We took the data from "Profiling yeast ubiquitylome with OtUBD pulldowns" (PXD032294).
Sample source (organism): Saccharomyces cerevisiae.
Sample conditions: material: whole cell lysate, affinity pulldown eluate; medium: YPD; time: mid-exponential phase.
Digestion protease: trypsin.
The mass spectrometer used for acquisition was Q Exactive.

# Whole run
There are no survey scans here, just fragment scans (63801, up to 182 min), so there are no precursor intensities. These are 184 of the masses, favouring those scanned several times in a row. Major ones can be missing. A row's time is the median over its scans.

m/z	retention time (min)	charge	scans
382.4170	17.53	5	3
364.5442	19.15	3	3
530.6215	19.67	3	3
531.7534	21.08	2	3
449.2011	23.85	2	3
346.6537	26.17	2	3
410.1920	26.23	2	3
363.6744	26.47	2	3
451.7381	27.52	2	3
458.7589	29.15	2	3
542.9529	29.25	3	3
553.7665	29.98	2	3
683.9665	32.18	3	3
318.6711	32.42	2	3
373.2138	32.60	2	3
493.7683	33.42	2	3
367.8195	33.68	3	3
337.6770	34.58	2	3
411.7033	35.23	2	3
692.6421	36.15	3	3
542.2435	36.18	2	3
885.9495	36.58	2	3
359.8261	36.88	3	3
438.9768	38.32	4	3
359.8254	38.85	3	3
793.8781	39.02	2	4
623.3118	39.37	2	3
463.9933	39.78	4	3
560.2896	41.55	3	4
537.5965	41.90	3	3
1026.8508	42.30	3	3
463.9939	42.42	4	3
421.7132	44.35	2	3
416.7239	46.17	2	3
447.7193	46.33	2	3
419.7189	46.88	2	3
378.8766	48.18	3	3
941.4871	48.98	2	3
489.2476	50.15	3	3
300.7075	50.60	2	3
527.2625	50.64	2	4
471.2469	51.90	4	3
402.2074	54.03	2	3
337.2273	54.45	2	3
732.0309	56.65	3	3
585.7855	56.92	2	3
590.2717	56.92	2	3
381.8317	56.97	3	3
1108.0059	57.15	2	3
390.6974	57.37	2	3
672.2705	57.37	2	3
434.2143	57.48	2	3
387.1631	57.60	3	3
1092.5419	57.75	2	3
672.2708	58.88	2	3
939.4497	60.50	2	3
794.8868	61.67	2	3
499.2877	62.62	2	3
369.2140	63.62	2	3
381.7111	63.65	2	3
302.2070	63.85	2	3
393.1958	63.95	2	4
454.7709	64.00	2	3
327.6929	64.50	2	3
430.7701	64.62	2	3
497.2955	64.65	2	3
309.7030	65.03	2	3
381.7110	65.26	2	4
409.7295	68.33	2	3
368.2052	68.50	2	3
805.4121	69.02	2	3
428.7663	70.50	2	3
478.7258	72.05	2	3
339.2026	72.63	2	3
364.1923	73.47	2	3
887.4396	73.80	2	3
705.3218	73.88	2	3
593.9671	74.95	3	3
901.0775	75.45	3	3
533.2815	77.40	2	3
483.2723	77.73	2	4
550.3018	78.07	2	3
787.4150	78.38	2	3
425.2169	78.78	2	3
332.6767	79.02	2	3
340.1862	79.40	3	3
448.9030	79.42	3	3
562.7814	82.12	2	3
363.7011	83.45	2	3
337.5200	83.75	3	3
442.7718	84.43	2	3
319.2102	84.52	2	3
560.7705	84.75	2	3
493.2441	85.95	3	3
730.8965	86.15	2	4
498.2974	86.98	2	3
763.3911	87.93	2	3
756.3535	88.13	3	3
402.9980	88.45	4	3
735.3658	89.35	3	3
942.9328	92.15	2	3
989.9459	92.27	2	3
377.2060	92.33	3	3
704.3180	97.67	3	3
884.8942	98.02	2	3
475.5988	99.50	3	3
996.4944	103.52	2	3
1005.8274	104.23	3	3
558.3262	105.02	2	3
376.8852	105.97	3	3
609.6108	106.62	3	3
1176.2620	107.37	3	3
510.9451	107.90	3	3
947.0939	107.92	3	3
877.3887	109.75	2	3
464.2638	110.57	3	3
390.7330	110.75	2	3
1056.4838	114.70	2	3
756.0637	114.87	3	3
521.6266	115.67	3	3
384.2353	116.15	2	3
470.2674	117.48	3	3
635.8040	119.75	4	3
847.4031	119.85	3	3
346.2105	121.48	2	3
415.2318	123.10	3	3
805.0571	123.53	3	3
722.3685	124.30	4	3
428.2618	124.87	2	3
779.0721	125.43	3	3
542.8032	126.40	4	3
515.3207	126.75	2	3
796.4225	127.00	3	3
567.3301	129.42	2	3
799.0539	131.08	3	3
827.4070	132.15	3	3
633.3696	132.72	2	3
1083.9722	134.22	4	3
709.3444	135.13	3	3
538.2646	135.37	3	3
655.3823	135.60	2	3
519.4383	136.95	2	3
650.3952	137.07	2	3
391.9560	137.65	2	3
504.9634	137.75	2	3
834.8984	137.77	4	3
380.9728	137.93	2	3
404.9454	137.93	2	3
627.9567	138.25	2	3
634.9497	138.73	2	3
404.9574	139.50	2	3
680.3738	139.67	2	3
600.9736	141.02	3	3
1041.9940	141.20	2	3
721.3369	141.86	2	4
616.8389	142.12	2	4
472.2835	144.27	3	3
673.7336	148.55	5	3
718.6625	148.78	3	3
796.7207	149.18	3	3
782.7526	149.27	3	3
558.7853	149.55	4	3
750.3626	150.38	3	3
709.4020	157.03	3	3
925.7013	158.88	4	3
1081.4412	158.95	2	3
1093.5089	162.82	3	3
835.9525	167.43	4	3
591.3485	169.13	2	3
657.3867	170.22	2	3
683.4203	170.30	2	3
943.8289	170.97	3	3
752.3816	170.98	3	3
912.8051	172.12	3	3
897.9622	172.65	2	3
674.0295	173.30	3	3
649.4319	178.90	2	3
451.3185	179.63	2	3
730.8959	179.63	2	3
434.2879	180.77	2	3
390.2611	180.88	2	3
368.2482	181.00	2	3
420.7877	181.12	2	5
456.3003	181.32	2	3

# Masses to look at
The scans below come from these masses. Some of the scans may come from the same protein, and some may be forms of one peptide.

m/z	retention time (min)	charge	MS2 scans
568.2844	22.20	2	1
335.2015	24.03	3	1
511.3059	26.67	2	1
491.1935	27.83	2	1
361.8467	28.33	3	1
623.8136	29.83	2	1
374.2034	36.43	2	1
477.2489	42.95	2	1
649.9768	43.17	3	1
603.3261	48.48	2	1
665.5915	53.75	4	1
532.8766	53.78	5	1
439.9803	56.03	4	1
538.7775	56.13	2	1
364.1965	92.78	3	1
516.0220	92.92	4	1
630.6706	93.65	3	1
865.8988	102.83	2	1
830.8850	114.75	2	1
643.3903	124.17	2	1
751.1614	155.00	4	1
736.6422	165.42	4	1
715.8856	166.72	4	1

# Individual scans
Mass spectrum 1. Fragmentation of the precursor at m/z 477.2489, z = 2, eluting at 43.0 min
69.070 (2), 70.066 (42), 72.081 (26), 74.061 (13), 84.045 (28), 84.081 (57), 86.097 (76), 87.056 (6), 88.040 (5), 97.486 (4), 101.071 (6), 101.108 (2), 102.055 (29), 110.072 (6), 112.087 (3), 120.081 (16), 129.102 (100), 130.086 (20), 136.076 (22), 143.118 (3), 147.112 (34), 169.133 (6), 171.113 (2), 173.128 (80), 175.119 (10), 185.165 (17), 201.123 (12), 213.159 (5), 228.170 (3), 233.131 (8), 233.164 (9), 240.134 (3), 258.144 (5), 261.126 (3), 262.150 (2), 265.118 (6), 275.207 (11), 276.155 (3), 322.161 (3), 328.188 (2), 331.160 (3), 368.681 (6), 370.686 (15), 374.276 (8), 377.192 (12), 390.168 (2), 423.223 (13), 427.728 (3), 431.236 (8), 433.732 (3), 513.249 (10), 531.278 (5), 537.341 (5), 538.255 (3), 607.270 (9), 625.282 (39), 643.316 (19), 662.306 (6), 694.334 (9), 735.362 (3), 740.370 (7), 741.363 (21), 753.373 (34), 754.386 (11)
Interpreted peaks: 84.045 immonium E-H2O, 84.081 immonium K-NH3, 86.097 immonium L/I, 88.040 immonium D, 101.108 immonium K, 102.055 immonium E, 120.081 immonium F, 129.102 y(1)-H2O+, 130.086 y(1)-NH3+, 147.112 y(1)+, 173.128 a(2)+, 201.123 b(2)+, 258.144 y(2)-H2O+, 276.155 y(2)+, 331.160 b(6)-NH3++, 368.681 y(6)-NH3++, 377.192 y(6)++, 423.223 y(3)+, 433.732 y(7)++, 531.278 b(5)+, 538.255 y(4)+, 607.270 y(5)-H2O+, 625.282 y(5)+, 735.362 y(6)-H2O+, 753.373 y(6)+
Interpretation: SLKSDFEK
Confidence: confident
Not ruled out: n/a
Protein: V-type proton ATPase subunit C (VMA5, P31412)

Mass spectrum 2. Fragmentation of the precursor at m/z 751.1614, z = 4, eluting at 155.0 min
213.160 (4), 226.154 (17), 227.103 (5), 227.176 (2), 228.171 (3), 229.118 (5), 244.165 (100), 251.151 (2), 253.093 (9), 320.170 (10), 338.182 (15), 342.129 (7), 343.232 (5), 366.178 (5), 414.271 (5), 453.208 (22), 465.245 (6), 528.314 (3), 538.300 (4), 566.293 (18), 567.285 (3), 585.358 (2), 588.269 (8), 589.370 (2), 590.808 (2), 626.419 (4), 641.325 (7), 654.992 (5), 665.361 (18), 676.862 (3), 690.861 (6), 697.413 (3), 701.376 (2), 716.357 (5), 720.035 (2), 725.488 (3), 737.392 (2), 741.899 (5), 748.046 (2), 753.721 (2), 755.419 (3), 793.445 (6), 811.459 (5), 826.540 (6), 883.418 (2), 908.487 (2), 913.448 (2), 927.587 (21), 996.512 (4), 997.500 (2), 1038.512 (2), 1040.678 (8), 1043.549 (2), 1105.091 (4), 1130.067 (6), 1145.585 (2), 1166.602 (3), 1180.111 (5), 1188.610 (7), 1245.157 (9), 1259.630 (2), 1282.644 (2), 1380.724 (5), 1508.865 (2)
Interpreted peaks: 213.160 int(IV), 226.154 y(2)-H2O+, 227.103 int(PE), 228.171 int(VK), 229.118 int(DI), 244.165 y(2)+, 251.151 int(LH), 253.093 int(HD), 320.170 b(3)-H2O+, 338.182 b(3)+, 342.129 int(PED), 343.232 y(3)+, 366.178 int(LHD), 414.271 y(4)+, 453.208 b(4)+, 465.245 int(HDIV), 538.300 a(5)+, 566.293 b(5)+, 588.269 int(PEDFV), 589.370 y(11)++, 626.419 y(6)+, 641.325 b(11)++, 665.361 b(6)+, 690.861 b(12)++, 697.413 y(13)++, 725.488 y(7)+, 793.445 b(7)+, 811.459 y(15)++, 826.540 y(8)+, 927.587 y(9)+, 1040.678 y(10)+, 1105.091 y(20)++, 1130.067 b(20)-H2O++, 1188.610 b(21)++, 1245.157 b(22)++, 1380.724 b(12)+
Interpretation: SLHDIVKPEDFVLN(deam)SEHLTTVLVAVPK
Confidence: probable
Not ruled out: n/a
Protein: V-type proton ATPase subunit C (VMA5, P31412)

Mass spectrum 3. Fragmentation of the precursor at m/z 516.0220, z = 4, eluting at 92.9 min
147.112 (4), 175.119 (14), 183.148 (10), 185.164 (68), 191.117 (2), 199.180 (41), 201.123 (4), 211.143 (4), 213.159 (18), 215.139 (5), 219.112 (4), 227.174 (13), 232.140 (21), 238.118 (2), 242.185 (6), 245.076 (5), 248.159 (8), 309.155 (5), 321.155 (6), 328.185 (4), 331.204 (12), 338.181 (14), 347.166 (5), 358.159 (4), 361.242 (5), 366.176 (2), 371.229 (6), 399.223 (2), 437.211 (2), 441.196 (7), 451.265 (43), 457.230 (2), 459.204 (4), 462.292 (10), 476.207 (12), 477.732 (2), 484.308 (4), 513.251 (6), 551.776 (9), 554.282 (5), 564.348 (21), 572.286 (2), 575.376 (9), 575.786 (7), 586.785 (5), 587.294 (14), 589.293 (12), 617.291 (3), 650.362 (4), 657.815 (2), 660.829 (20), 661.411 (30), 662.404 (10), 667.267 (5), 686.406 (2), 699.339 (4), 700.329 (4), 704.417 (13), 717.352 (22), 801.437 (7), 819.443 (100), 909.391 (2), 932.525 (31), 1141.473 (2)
Interpreted peaks: 175.119 y(1)+, 242.185 b(2)+, 321.155 y(2)-NH3+, 331.204 y(5)++, 338.181 y(2)+, 371.229 b(3)+, 451.265 y(3)+, 484.308 b(4)+, 564.348 y(4)+, 575.786 b(10)++, 667.267 int(PSHSEE)
Interpretation: LKELPSHSEEYSPLLYR
Confidence: confident
Not ruled out: n/a
Protein: Vacuolar transporter chaperone complex subunit 2 (VTC2, P43585)
Probable second peptide in the scan: VLDELTLTK [z=2] - 147.112 y(1)+, 213.159 b(2)+, 248.159 y(2)+, 328.185 b(3)+, 361.242 y(3)+, 457.230 b(4)+, 462.292 y(4)+, 575.376 y(5)+, 704.417 y(6)+, 819.443 y(7)+, 932.525 y(8)+

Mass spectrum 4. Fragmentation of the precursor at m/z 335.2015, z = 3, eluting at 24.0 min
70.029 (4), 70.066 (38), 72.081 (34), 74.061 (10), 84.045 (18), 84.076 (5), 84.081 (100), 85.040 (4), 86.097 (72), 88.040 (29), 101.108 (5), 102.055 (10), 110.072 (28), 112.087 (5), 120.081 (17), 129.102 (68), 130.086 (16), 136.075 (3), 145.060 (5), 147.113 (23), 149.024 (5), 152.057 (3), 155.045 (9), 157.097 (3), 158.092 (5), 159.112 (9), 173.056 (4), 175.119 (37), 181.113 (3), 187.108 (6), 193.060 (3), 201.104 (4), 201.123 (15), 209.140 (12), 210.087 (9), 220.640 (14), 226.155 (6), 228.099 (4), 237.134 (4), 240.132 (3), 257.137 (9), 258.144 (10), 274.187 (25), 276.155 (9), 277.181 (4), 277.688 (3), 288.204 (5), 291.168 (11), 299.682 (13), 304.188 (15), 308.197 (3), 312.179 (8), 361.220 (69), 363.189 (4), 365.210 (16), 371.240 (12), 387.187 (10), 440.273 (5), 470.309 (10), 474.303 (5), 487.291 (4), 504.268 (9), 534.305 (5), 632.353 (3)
Interpreted peaks: 72.081 immonium V, 74.061 immonium T, 84.081 immonium K-NH3, 86.097 immonium L/I, 88.040 immonium D, 101.108 a(1)+, 112.087 immonium R-NH3, 129.102 b(2)++, 158.092 y(1)-NH3+, 175.119 y(1)+, 181.113 y(3)++, 257.137 b(5)-NH3++, 274.187 y(2)+, 361.220 y(3)+, 387.187 int(TGDL), 474.303 y(4)+
Interpretation: KKTGDLSVR
Confidence: confident
Not ruled out: n/a
Protein: V-type proton ATPase subunit C (VMA5, P31412)

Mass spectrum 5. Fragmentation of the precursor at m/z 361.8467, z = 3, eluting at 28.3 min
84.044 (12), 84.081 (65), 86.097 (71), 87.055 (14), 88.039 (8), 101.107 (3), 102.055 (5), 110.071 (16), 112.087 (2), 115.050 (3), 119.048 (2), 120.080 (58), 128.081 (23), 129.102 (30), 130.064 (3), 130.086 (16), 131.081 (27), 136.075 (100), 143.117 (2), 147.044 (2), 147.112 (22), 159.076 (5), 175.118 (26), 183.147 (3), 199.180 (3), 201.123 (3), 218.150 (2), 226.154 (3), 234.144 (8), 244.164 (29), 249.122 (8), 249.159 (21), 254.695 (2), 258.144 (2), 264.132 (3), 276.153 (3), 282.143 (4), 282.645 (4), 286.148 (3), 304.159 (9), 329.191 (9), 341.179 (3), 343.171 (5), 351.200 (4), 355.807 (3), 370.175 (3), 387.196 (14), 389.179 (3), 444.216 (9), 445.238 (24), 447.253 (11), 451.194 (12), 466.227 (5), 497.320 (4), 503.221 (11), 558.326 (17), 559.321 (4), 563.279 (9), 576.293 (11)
Interpreted peaks: 84.044 immonium E-H2O, 84.081 immonium K-NH3, 86.097 immonium L/I, 87.055 immonium N, 101.107 a(1)+, 102.055 immonium E, 112.087 immonium R-NH3, 136.075 immonium Y, 175.118 y(1)+, 282.645 y(4)++, 286.148 y(2)-H2O+, 304.159 y(2)+, 387.196 y(3)-CH4SO+, 389.179 b(3)-NH3+, 451.194 y(3)+, 503.221 b(4)-NH3+
Interpretation: KYNNLM(ox)ER
Confidence: probable
Not ruled out: n/a
Protein: Vacuolar transporter chaperone complex subunit 2 (VTC2, P43585)

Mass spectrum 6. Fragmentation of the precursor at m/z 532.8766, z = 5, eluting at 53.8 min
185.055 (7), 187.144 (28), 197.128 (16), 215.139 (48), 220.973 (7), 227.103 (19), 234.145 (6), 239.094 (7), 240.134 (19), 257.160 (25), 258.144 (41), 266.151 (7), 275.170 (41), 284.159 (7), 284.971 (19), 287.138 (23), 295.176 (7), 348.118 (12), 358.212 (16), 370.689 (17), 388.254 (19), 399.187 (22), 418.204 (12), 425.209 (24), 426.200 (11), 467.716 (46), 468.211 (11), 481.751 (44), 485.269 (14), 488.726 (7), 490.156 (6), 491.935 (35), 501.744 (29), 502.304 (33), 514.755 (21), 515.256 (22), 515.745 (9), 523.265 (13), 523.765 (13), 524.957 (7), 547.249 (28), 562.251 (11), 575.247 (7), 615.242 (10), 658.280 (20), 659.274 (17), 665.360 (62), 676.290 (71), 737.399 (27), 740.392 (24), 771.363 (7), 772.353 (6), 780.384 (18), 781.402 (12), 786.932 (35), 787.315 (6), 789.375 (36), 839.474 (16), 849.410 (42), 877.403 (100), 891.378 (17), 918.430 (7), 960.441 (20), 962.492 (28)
Interpreted peaks: 266.151 int(PVS-H2O), 284.159 int(PVS), 287.138 y(2)-NH3+, 418.204 y(3)+, 485.269 int(NLKE), 491.935 b(13)+++, 524.957 b(14)+++, 547.249 y(4)+, 658.280 y(5)-H2O+, 676.290 y(5)+, 737.399 b(13)++, 786.932 b(14)++, 787.315 y(6)-NH3+, 891.378 y(7)+
Interpretation: RLSNLKEPQHQAAVPVSQEENER at M+1
Confidence: likely
Not ruled out: n/a
Protein: Vacuolar transporter chaperone complex subunit 2 (VTC2, P43585), if the peptide is right

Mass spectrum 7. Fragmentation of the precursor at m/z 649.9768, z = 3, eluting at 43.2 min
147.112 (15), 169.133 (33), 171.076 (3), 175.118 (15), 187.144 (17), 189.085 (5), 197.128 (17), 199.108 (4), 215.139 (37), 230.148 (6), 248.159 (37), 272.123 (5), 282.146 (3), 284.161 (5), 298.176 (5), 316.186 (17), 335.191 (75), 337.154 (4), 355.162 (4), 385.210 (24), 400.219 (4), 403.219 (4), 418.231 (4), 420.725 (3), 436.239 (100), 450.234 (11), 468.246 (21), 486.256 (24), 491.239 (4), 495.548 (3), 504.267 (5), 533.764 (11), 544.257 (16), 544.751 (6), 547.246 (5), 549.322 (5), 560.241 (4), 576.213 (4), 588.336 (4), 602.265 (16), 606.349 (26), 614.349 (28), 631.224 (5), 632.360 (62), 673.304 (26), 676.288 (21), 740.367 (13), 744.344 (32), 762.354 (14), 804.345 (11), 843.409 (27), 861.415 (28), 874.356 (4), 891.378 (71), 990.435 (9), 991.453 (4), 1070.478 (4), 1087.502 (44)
Interpreted peaks: 175.118 y(1)+, 199.108 a(2)+, 284.161 int(PVS), 337.154 b(3)-H2O+, 355.162 b(3)+, 544.257 y(9)++, 547.246 y(4)+, 602.265 b(5)-H2O+, 673.304 b(6)-H2O+, 676.288 y(5)+, 744.344 b(7)-H2O+, 762.354 b(7)+, 804.345 y(6)+, 843.409 b(8)-H2O+, 861.415 b(8)+, 874.356 y(7)-NH3+, 891.378 y(7)+, 990.435 y(8)+, 1070.478 y(9)-NH3+, 1087.502 y(9)+
Interpretation: EPQHQAAVPVSQEENER
Confidence: confident
Not ruled out: n/a
Protein: Vacuolar transporter chaperone complex subunit 2 (VTC2, P43585)

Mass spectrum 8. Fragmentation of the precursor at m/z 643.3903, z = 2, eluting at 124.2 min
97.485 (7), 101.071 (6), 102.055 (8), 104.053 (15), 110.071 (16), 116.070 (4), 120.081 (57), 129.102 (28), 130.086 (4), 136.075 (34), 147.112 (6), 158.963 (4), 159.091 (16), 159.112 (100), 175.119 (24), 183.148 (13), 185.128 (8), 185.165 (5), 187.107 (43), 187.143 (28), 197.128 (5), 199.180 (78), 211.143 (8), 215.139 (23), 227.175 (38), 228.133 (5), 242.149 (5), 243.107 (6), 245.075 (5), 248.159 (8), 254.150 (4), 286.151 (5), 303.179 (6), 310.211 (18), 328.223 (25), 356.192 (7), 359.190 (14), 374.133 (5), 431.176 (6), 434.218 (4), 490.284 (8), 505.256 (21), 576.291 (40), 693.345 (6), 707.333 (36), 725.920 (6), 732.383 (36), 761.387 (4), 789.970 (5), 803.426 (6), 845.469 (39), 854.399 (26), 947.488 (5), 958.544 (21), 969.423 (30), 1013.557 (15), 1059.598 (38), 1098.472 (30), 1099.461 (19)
Interpreted peaks: 101.071 immonium Q, 102.055 immonium E, 129.102 y(1)-H2O+, 130.086 y(1)-NH3+, 147.112 y(1)+, 199.180 a(2)+, 227.175 b(2)+, 248.159 y(2)+, 310.211 b(3)-H2O+, 328.223 b(3)+, 356.192 int(INQ), 359.190 y(3)-H2O+, 490.284 y(4)+, 732.383 y(6)+, 845.469 y(7)+, 958.544 y(8)+, 1059.598 y(9)+
Interpretation: LLTLINQIETK
Confidence: confident
Not ruled out: n/a
Protein: Protein OCA4 (OCA4, P25366)

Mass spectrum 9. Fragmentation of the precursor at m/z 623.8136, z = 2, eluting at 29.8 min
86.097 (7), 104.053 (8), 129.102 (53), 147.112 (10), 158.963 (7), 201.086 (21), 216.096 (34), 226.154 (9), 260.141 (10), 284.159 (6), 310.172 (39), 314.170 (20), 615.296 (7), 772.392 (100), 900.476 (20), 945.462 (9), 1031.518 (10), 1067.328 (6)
Interpreted peaks: 104.053 immonium M, 216.096 b(2)+, 226.154 int(KP), 260.141 int(MK), 615.296 parent-NH3++, 772.392 y(7)+, 900.476 y(8)+, 1031.518 y(9)+
Interpretation: NTMKPEGTVNR
Confidence: probable
Not ruled out: n/a
Protein: Putative flavin carrier protein 3 (FLC3, P53121)

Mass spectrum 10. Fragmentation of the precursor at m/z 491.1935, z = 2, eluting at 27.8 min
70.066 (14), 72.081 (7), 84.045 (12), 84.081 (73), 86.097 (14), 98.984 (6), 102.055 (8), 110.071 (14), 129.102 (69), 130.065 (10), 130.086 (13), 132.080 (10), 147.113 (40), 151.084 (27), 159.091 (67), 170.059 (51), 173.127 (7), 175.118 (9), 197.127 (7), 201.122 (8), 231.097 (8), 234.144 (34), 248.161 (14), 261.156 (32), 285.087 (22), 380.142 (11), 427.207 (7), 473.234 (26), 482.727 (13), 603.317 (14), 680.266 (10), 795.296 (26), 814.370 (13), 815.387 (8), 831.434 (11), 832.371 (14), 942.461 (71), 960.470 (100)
Interpreted peaks: 84.045 immonium E-H2O, 84.081 immonium K-NH3, 102.055 immonium E, 129.102 y(1)-H2O+, 130.086 y(1)-NH3+, 147.113 y(1)+, 159.091 immonium W, 231.097 y(4)-NH3++, 234.144 y(2)+, 680.266 y(6)+, 795.296 y(7)+
Interpretation: WDDSDESK
Confidence: probable
Not ruled out: n/a
Protein: Vacuolar transporter chaperone complex subunit 2 (VTC2, P43585)

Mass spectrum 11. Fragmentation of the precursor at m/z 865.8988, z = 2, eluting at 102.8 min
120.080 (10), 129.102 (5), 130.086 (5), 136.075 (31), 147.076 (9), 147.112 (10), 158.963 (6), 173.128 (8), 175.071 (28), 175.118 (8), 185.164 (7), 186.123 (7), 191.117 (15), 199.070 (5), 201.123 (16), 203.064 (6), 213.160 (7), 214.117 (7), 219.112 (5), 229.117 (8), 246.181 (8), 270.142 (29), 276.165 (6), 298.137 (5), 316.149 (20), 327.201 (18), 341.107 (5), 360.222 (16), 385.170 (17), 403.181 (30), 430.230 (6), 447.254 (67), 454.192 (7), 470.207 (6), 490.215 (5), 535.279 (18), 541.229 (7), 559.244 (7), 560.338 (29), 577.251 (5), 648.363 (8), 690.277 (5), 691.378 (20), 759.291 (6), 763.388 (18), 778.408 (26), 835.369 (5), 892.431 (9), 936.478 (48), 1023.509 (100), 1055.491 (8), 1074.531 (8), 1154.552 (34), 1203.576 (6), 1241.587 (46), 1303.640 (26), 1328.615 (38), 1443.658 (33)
Interpreted peaks: 129.102 y(1)-H2O+, 130.086 y(1)-NH3+, 147.076 a(2)+, 147.112 y(1)+, 173.128 int(SL-CO), 175.071 b(2)+, 186.123 int(NV-CO), 201.123 int(SL), 203.064 int(DS), 214.117 int(NV), 229.117 int(LD), 246.181 y(2)+, 270.142 b(3)-H2O+, 298.137 int(SLD-H2O), 316.149 int(SLD), 360.222 y(3)+, 385.170 b(4)-H2O+, 403.181 b(4)+, 430.230 y(4)-NH3+, 447.254 y(4)+, 490.215 b(5)+, 560.338 y(5)+, 690.277 b(7)-H2O+, 691.378 y(6)+, 778.408 y(7)+, 936.478 y(9)+, 1023.509 y(10)+, 1154.552 y(11)+, 1241.587 y(12)+, 1328.615 y(13)+
Interpretation: SSLDSSMSASSMISNVK
Confidence: confident
Not ruled out: n/a
Protein: Vacuolar transporter chaperone complex subunit 2 (VTC2, P43585)

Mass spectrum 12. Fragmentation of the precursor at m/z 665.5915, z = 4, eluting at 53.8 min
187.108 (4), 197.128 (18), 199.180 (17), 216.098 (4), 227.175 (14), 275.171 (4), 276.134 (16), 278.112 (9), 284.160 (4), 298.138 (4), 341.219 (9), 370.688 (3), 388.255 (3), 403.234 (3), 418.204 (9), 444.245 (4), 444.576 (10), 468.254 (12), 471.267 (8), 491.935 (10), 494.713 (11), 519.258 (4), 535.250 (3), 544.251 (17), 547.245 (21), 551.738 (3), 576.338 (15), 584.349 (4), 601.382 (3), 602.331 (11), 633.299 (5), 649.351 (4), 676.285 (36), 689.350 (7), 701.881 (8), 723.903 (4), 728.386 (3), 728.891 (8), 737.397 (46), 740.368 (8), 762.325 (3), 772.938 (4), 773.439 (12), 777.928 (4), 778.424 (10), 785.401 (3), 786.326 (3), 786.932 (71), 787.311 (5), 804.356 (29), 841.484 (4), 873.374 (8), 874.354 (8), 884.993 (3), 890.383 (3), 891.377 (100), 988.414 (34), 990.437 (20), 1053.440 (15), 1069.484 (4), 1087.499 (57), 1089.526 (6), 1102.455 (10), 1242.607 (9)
Relative to scan 7, this peptide measures about 711.43 Da heavier. Shared peaks include scan 7's y(4)+, y(5)+, y(7)+, y(8)+, y(9)+ and y(9)++.
Interpreted peaks: 187.108 int(VS), 197.128 int(VP), 216.098 int(SQ), 284.160 int(PVS), 418.204 y(3)+, 444.576 b(11)+++, 468.254 b(12)+++, 471.267 b(4)+, 491.935 b(13)+++, 535.250 y(9)-H2O++, 544.251 y(9)++, 547.245 y(4)+, 584.349 b(5)+, 602.331 b(10)++, 676.285 y(5)+, 701.881 b(12)++, 728.386 b(13)-H2O++, 728.891 b(13)-NH3++, 737.397 b(13)++, 777.928 b(14)-H2O++, 778.424 b(14)-NH3++, 786.932 b(14)++, 787.311 y(6)-NH3+, 841.484 b(7)+, 873.374 y(7)-H2O+, 874.354 y(7)-NH3+, 884.993 b(16)++, 891.377 y(7)+, 990.437 y(8)+, 1069.484 y(9)-H2O+, 1087.499 y(9)+
Interpretation: RLSNLKEPQHQAAVPVSQEENER
Confidence: confident
Not ruled out: n/a
Protein: Vacuolar transporter chaperone complex subunit 2 (VTC2, P43585)

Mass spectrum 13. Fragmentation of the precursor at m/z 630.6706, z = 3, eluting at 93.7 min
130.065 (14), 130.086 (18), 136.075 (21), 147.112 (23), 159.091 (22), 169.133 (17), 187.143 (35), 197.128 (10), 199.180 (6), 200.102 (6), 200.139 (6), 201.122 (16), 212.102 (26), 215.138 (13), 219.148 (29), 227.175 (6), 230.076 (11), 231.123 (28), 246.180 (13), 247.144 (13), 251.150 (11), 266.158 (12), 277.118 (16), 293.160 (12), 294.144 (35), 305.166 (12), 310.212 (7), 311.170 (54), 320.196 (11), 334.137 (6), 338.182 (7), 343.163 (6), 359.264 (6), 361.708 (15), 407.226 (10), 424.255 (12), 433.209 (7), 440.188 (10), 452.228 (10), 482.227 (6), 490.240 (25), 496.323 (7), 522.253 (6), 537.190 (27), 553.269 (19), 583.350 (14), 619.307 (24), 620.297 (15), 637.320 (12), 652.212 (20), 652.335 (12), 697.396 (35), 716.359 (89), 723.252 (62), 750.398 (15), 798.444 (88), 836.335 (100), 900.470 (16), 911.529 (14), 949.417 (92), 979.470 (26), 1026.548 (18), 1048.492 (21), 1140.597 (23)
Interpreted peaks: 130.086 y(1)-NH3+, 147.112 y(1)+, 159.091 immonium W, 246.180 y(2)+, 266.158 b(2)+, 305.166 b(3)-H2O+, 338.182 int(SHL), 343.163 int(LND), 359.264 y(3)+, 440.188 int(TNSH), 490.240 b(8)++, 496.323 y(4)+, 583.350 y(5)+, 619.307 b(5)-H2O+, 620.297 b(5)-NH3+, 637.320 b(5)+, 697.396 y(6)+, 750.398 b(6)+, 798.444 y(7)+, 911.529 y(8)+, 979.470 b(8)+, 1026.548 y(9)+, 1140.597 y(10)+
Interpretation: KHGQWLNDLTNSHLVK
Confidence: confident
Not ruled out: n/a
Protein: Vacuolar transporter chaperone complex subunit 2 (VTC2, P43585)

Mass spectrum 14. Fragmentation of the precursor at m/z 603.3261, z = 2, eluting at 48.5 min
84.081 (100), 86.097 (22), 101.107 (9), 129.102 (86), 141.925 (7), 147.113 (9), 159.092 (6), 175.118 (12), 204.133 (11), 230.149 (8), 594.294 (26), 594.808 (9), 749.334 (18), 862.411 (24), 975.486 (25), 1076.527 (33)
Interpreted peaks: 84.081 immonium K-NH3, 86.097 immonium L/I, 101.107 a(1)+, 129.102 y(1)-H2O+, 147.113 y(1)+, 204.133 y(2)+, 230.149 b(2)+, 749.334 y(7)+, 862.411 y(8)+, 975.486 y(9)+, 1076.527 y(10)+
Interpretation: KTLIEDEATGK at M+1
Confidence: confident
Not ruled out: n/a
Protein: Vacuolar transporter chaperone complex subunit 2 (VTC2, P43585)

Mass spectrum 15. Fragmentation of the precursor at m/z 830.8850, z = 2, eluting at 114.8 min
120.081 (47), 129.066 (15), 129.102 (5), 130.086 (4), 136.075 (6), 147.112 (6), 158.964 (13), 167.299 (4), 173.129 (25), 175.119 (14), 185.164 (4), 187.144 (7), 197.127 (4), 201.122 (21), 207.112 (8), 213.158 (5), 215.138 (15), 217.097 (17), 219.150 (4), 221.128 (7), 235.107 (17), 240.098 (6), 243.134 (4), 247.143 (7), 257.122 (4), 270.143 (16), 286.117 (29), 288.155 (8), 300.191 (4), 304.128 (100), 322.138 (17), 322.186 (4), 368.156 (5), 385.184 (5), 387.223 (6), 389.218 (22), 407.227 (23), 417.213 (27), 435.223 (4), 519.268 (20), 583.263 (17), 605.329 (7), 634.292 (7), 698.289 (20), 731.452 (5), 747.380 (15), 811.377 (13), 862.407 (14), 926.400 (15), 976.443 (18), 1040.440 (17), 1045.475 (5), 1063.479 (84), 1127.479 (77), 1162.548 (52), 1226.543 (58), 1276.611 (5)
Interpreted peaks: 120.081 immonium F, 173.129 int(SI-CO), 175.119 y(1)+, 185.164 int(IV-CO), 201.122 int(SI), 207.112 a(2)+, 213.158 int(IV), 217.097 b(2)-H2O+, 235.107 b(2)+, 270.143 int(SSI-H2O), 288.155 int(SSI), 300.191 int(SIV), 304.128 b(3)-H2O+, 322.138 b(3)+, 322.186 y(2)+, 387.223 int(SSIV), 407.227 a(4)+, 417.213 b(4)-H2O+, 435.223 b(4)+, 519.268 y(4)-CH4SO+, 583.263 y(4)+, 634.292 y(5)-CH4SO+, 698.289 y(5)+, 747.380 y(6)-CH4SO+, 811.377 y(6)+, 862.407 y(7)-CH4SO+, 926.400 y(7)+, 976.443 y(8)-CH4SO+, 1040.440 y(8)+, 1063.479 y(9)-CH4SO+, 1127.479 y(9)+, 1162.548 y(10)-CH4SO+, 1226.543 y(10)+
Interpretation: FSSIVSNDIDM(ox)NFR
Confidence: confident
Not ruled out: n/a
Protein: Vacuolar transporter chaperone complex subunit 2 (VTC2, P43585)

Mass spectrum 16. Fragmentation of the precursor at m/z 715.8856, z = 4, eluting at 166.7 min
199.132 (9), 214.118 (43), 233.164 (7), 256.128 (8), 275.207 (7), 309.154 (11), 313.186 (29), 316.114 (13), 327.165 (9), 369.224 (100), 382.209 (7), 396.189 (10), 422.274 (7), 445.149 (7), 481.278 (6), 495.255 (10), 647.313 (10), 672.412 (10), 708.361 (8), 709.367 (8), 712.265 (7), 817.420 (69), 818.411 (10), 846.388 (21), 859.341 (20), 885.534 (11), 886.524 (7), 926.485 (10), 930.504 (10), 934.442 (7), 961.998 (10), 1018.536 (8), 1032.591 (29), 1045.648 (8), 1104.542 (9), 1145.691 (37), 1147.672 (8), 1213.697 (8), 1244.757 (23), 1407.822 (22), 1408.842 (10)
Interpreted peaks: 214.118 b(2)+, 256.128 int(PAS), 275.207 y(2)+, 313.186 b(3)+, 316.114 int(AED), 327.165 int(PASA), 422.274 y(3)+, 481.278 b(5)+, 672.412 y(5)+, 708.361 b(8)-H2O+, 885.534 y(7)+, 926.485 y(15)++, 961.998 y(16)++, 1018.536 y(17)++, 1032.591 y(8)+, 1145.691 y(9)+, 1244.757 y(10)+, 1407.822 y(11)+
Interpretation: NVVPASASVIAEDAEYVLFNVHLFKK
Confidence: confident
Not ruled out: n/a
Protein: V-type proton ATPase subunit C (VMA5, P31412)
Probable second peptide in the scan: ATAESDLVFLGLIGIYDPPR [z=3] - 369.224 y(3)+, 647.313 y(5)+, 817.420 y(7)+, 930.504 y(8)+, 1213.697 y(11)+

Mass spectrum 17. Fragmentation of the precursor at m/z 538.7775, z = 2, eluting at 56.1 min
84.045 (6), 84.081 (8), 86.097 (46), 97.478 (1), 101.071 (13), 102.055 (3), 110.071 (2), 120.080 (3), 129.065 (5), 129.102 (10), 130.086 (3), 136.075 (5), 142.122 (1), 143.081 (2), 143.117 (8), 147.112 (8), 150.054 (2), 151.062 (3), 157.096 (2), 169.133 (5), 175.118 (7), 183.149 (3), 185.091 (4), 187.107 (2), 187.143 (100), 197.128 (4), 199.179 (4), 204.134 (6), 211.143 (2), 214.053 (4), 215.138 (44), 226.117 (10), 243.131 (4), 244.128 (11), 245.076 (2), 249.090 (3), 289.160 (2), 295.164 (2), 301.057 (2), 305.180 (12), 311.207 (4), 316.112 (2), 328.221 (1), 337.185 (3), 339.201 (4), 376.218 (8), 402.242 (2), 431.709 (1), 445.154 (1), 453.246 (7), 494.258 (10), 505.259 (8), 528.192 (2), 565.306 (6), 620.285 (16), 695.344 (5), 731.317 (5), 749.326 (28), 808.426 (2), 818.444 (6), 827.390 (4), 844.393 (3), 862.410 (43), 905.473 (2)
Interpreted peaks: 84.045 immonium E-H2O, 84.081 immonium K-NH3, 86.097 immonium L/I, 102.055 immonium E, 129.102 y(1)-H2O+, 130.086 y(1)-NH3+, 147.112 y(1)+, 187.107 y(2)-NH3+, 187.143 a(2)+, 197.128 b(2)-H2O+, 204.134 y(2)+, 215.138 b(2)+, 243.131 int(IE), 244.128 y(5)-H2O++, 245.076 int(ED), 305.180 y(3)+, 316.112 int(DEA), 328.221 b(3)+, 376.218 y(4)+, 431.709 y(8)++, 445.154 int(EDEA), 505.259 y(5)+, 620.285 y(6)+, 731.317 y(7)-H2O+, 749.326 y(7)+, 844.393 y(8)-H2O+, 862.410 y(8)+
Interpretation: TLIEDEATGK
Confidence: confident
Not ruled out: n/a
Protein: Vacuolar transporter chaperone complex subunit 2 (VTC2, P43585)

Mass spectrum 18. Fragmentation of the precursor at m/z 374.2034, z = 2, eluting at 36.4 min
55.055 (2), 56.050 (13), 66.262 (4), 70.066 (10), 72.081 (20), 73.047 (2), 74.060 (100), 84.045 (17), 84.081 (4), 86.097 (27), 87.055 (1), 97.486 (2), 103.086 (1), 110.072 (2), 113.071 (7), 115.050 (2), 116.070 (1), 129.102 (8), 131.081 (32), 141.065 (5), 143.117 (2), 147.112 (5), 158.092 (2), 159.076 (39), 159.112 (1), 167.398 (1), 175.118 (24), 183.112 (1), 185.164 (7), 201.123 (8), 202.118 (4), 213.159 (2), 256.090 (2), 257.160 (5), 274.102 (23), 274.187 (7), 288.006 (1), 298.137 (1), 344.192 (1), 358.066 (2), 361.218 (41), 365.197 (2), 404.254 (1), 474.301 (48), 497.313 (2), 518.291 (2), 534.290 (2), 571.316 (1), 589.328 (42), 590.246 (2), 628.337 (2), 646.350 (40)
Compared with scan 4, this peptide measures about 256.19 Da lighter. Recurring here: that scan's y(1)+, y(2)+, y(3)+ and y(4)+.
Interpreted peaks: 72.081 immonium V, 74.060 a(1)+, 86.097 immonium L/I, 131.081 a(2)+, 141.065 b(2)-H2O+, 158.092 y(1)-NH3+, 159.076 b(2)+, 175.118 y(1)+, 183.112 int(LS-H2O), 201.123 int(LS), 256.090 b(3)-H2O+, 257.160 y(2)-NH3+, 274.102 b(3)+, 274.187 y(2)+, 344.192 y(3)-NH3+, 361.218 y(3)+, 365.197 parent-H2O++, 474.301 y(4)+, 571.316 y(5)-H2O+, 589.328 y(5)+, 628.337 y(6)-H2O+, 646.350 y(6)+
Interpretation: TGDLSVR
Confidence: confident
Not ruled out: n/a
Protein: V-type proton ATPase subunit C (VMA5, P31412)

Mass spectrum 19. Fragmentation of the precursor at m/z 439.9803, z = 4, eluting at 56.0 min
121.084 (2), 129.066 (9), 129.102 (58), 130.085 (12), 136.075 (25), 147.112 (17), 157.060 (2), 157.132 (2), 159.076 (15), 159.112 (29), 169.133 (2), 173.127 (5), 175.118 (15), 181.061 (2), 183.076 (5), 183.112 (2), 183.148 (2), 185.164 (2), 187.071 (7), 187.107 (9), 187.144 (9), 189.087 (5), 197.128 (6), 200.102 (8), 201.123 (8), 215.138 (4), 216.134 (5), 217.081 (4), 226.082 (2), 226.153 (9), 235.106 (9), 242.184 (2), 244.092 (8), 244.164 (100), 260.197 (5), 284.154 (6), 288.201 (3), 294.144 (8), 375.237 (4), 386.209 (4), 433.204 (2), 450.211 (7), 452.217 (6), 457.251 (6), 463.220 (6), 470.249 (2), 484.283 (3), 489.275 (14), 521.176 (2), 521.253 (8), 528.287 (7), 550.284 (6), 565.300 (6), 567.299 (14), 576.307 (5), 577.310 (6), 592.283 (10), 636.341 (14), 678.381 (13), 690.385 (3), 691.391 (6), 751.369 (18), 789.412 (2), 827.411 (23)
Interpreted peaks: 136.075 immonium Y, 175.118 y(1)+, 226.082 b(2)-H2O+, 244.092 b(2)+, 284.154 y(5)++, 470.249 y(4)+, 550.284 y(10)++, 567.299 y(5)+, 827.411 y(7)+
Interpretation: ENLSTLGSKPYPGHTR
Confidence: probable
Not ruled out: n/a
Protein: Putative flavin carrier protein 3 (FLC3, P53121)

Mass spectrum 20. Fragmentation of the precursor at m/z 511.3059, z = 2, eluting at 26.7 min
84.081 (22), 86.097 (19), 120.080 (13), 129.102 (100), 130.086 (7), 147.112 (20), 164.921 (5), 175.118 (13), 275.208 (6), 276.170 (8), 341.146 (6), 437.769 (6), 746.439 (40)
Interpreted peaks: 84.081 immonium K-NH3, 86.097 immonium L/I, 120.080 immonium F, 129.102 y(1)-H2O+, 130.086 y(1)-NH3+, 147.112 y(1)+, 275.208 y(2)+, 276.170 b(2)+, 437.769 y(7)++, 746.439 y(6)+
Interpretation: FKEQTLKK
Confidence: probable
Not ruled out: n/a
Protein: Vacuolar transporter chaperone complex subunit 2 (VTC2, P43585)

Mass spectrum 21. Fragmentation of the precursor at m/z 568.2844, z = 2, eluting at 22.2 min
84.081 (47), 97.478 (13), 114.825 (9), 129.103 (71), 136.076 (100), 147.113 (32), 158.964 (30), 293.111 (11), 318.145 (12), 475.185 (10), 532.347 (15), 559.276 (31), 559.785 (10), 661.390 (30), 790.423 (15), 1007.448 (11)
Interpreted peaks: 84.081 immonium K-NH3, 129.103 y(1)-H2O+, 136.076 immonium Y, 147.113 y(1)+, 293.111 int(YE), 318.145 a(3)+, 475.185 b(4)+, 532.347 y(4)+, 559.276 parent-H2O++, 661.390 y(5)+, 790.423 y(6)+
Interpretation: (pyro)-QAYEEEKKK
Confidence: confident
Not ruled out: n/a
Protein: Vacuolar transporter chaperone complex subunit 2 (VTC2, P43585)

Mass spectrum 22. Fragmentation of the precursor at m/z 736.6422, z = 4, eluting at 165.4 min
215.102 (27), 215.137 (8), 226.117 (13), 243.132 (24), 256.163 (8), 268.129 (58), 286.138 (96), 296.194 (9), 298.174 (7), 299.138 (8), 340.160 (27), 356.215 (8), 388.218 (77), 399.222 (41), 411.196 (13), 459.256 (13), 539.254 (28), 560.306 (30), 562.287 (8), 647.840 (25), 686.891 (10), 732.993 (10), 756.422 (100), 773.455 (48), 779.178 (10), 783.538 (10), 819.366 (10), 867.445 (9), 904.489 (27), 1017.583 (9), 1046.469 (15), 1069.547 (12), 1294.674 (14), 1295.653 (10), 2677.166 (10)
Interpreted peaks: 215.102 b(2)+, 226.117 int(PQ), 268.129 b(3)-H2O+, 286.138 b(3)+, 298.174 int(SLP), 340.160 int(PQN), 388.218 y(4)+, 399.222 b(4)+, 411.196 int(PQNA), 459.256 y(5)+, 539.254 int(PQNAQ), 560.306 y(6)+, 562.287 b(5)+, 647.840 y(13)++, 756.422 y(8)+, 867.445 y(9)-NH3+, 1294.674 y(13)+
Interpretation: (ac)-ATALYTANDFILISLPQNAQPVTAPGSK
Confidence: probable
Not ruled out: n/a
Protein: V-type proton ATPase subunit C (VMA5, P31412)

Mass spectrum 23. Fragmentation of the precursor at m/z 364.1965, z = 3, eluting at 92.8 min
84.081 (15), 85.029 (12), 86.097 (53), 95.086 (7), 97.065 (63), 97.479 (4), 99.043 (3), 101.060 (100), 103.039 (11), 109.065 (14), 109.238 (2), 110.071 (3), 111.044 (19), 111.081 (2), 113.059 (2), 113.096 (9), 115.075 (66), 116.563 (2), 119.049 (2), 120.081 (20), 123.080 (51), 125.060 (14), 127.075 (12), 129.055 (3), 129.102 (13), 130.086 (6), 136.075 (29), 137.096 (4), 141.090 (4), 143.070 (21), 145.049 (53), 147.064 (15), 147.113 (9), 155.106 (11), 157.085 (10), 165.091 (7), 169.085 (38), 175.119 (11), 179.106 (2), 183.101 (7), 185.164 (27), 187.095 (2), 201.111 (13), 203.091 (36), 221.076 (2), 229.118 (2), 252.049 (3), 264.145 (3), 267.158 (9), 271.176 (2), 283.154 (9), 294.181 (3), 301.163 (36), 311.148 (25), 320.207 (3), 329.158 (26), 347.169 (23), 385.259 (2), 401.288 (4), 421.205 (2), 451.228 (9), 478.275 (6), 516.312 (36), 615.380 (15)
Interpreted peaks: no ion series assigned
Interpretation: no reliable match

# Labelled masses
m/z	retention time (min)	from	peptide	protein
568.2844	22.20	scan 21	(pyro)-QAYEEEKKK	VTC2
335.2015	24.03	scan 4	KKTGDLSVR	VMA5
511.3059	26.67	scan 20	FKEQTLKK	VTC2
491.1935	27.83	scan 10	WDDSDESK	VTC2
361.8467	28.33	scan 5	KYNNLM(ox)ER	VTC2
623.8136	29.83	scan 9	NTMKPEGTVNR	FLC3
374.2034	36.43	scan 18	TGDLSVR	VMA5
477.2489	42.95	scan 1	SLKSDFEK	VMA5
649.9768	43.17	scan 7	EPQHQAAVPVSQEENER	VTC2
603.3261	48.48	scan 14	KTLIEDEATGK at M+1	VTC2
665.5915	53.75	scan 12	RLSNLKEPQHQAAVPVSQEENER	VTC2
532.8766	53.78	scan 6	RLSNLKEPQHQAAVPVSQEENER at M+1 (uncertain)	VTC2, if the peptide is right
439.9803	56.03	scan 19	ENLSTLGSKPYPGHTR	FLC3
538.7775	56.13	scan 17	TLIEDEATGK	VTC2
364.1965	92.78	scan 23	unassigned	-
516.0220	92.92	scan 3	LKELPSHSEEYSPLLYR	VTC2
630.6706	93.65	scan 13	KHGQWLNDLTNSHLVK	VTC2
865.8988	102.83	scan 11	SSLDSSMSASSMISNVK	VTC2
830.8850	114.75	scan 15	FSSIVSNDIDM(ox)NFR	VTC2
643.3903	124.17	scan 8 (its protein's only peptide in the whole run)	LLTLINQIETK	OCA4 (rests on one peptide)
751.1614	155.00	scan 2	SLHDIVKPEDFVLN(deam)SEHLTTVLVAVPK	VMA5
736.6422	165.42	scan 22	(ac)-ATALYTANDFILISLPQNAQPVTAPGSK	VMA5
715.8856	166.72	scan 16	NVVPASASVIAEDAEYVLFNVHLFKK	VMA5

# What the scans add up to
- Scans 1, 2, 4, 16, 18 and 22: 6 peptides of V-type proton ATPase subunit C (VMA5, P31412). These scans cover residues 2-29, 165-208 and 216-241 of its 392 residues.
- Scans 3, 5, 7, 10, 11, 12, 13, 14, 15, 17, 20 and 21: 12 peptides of Vacuolar transporter chaperone complex subunit 2 (VTC2, P43585). These scans cover residues 45-52, 71-78, 150-166, 191-204, 323-333, 359-366, 480-496, 500-515, 557-565 and 581-603 of its 828 residues. Scan 6 may belong here too.
- Scans 9 and 19: 2 peptides of Putative flavin carrier protein 3 (FLC3, P53121). These scans cover residues 605-615 and 711-726 of its 802 residues.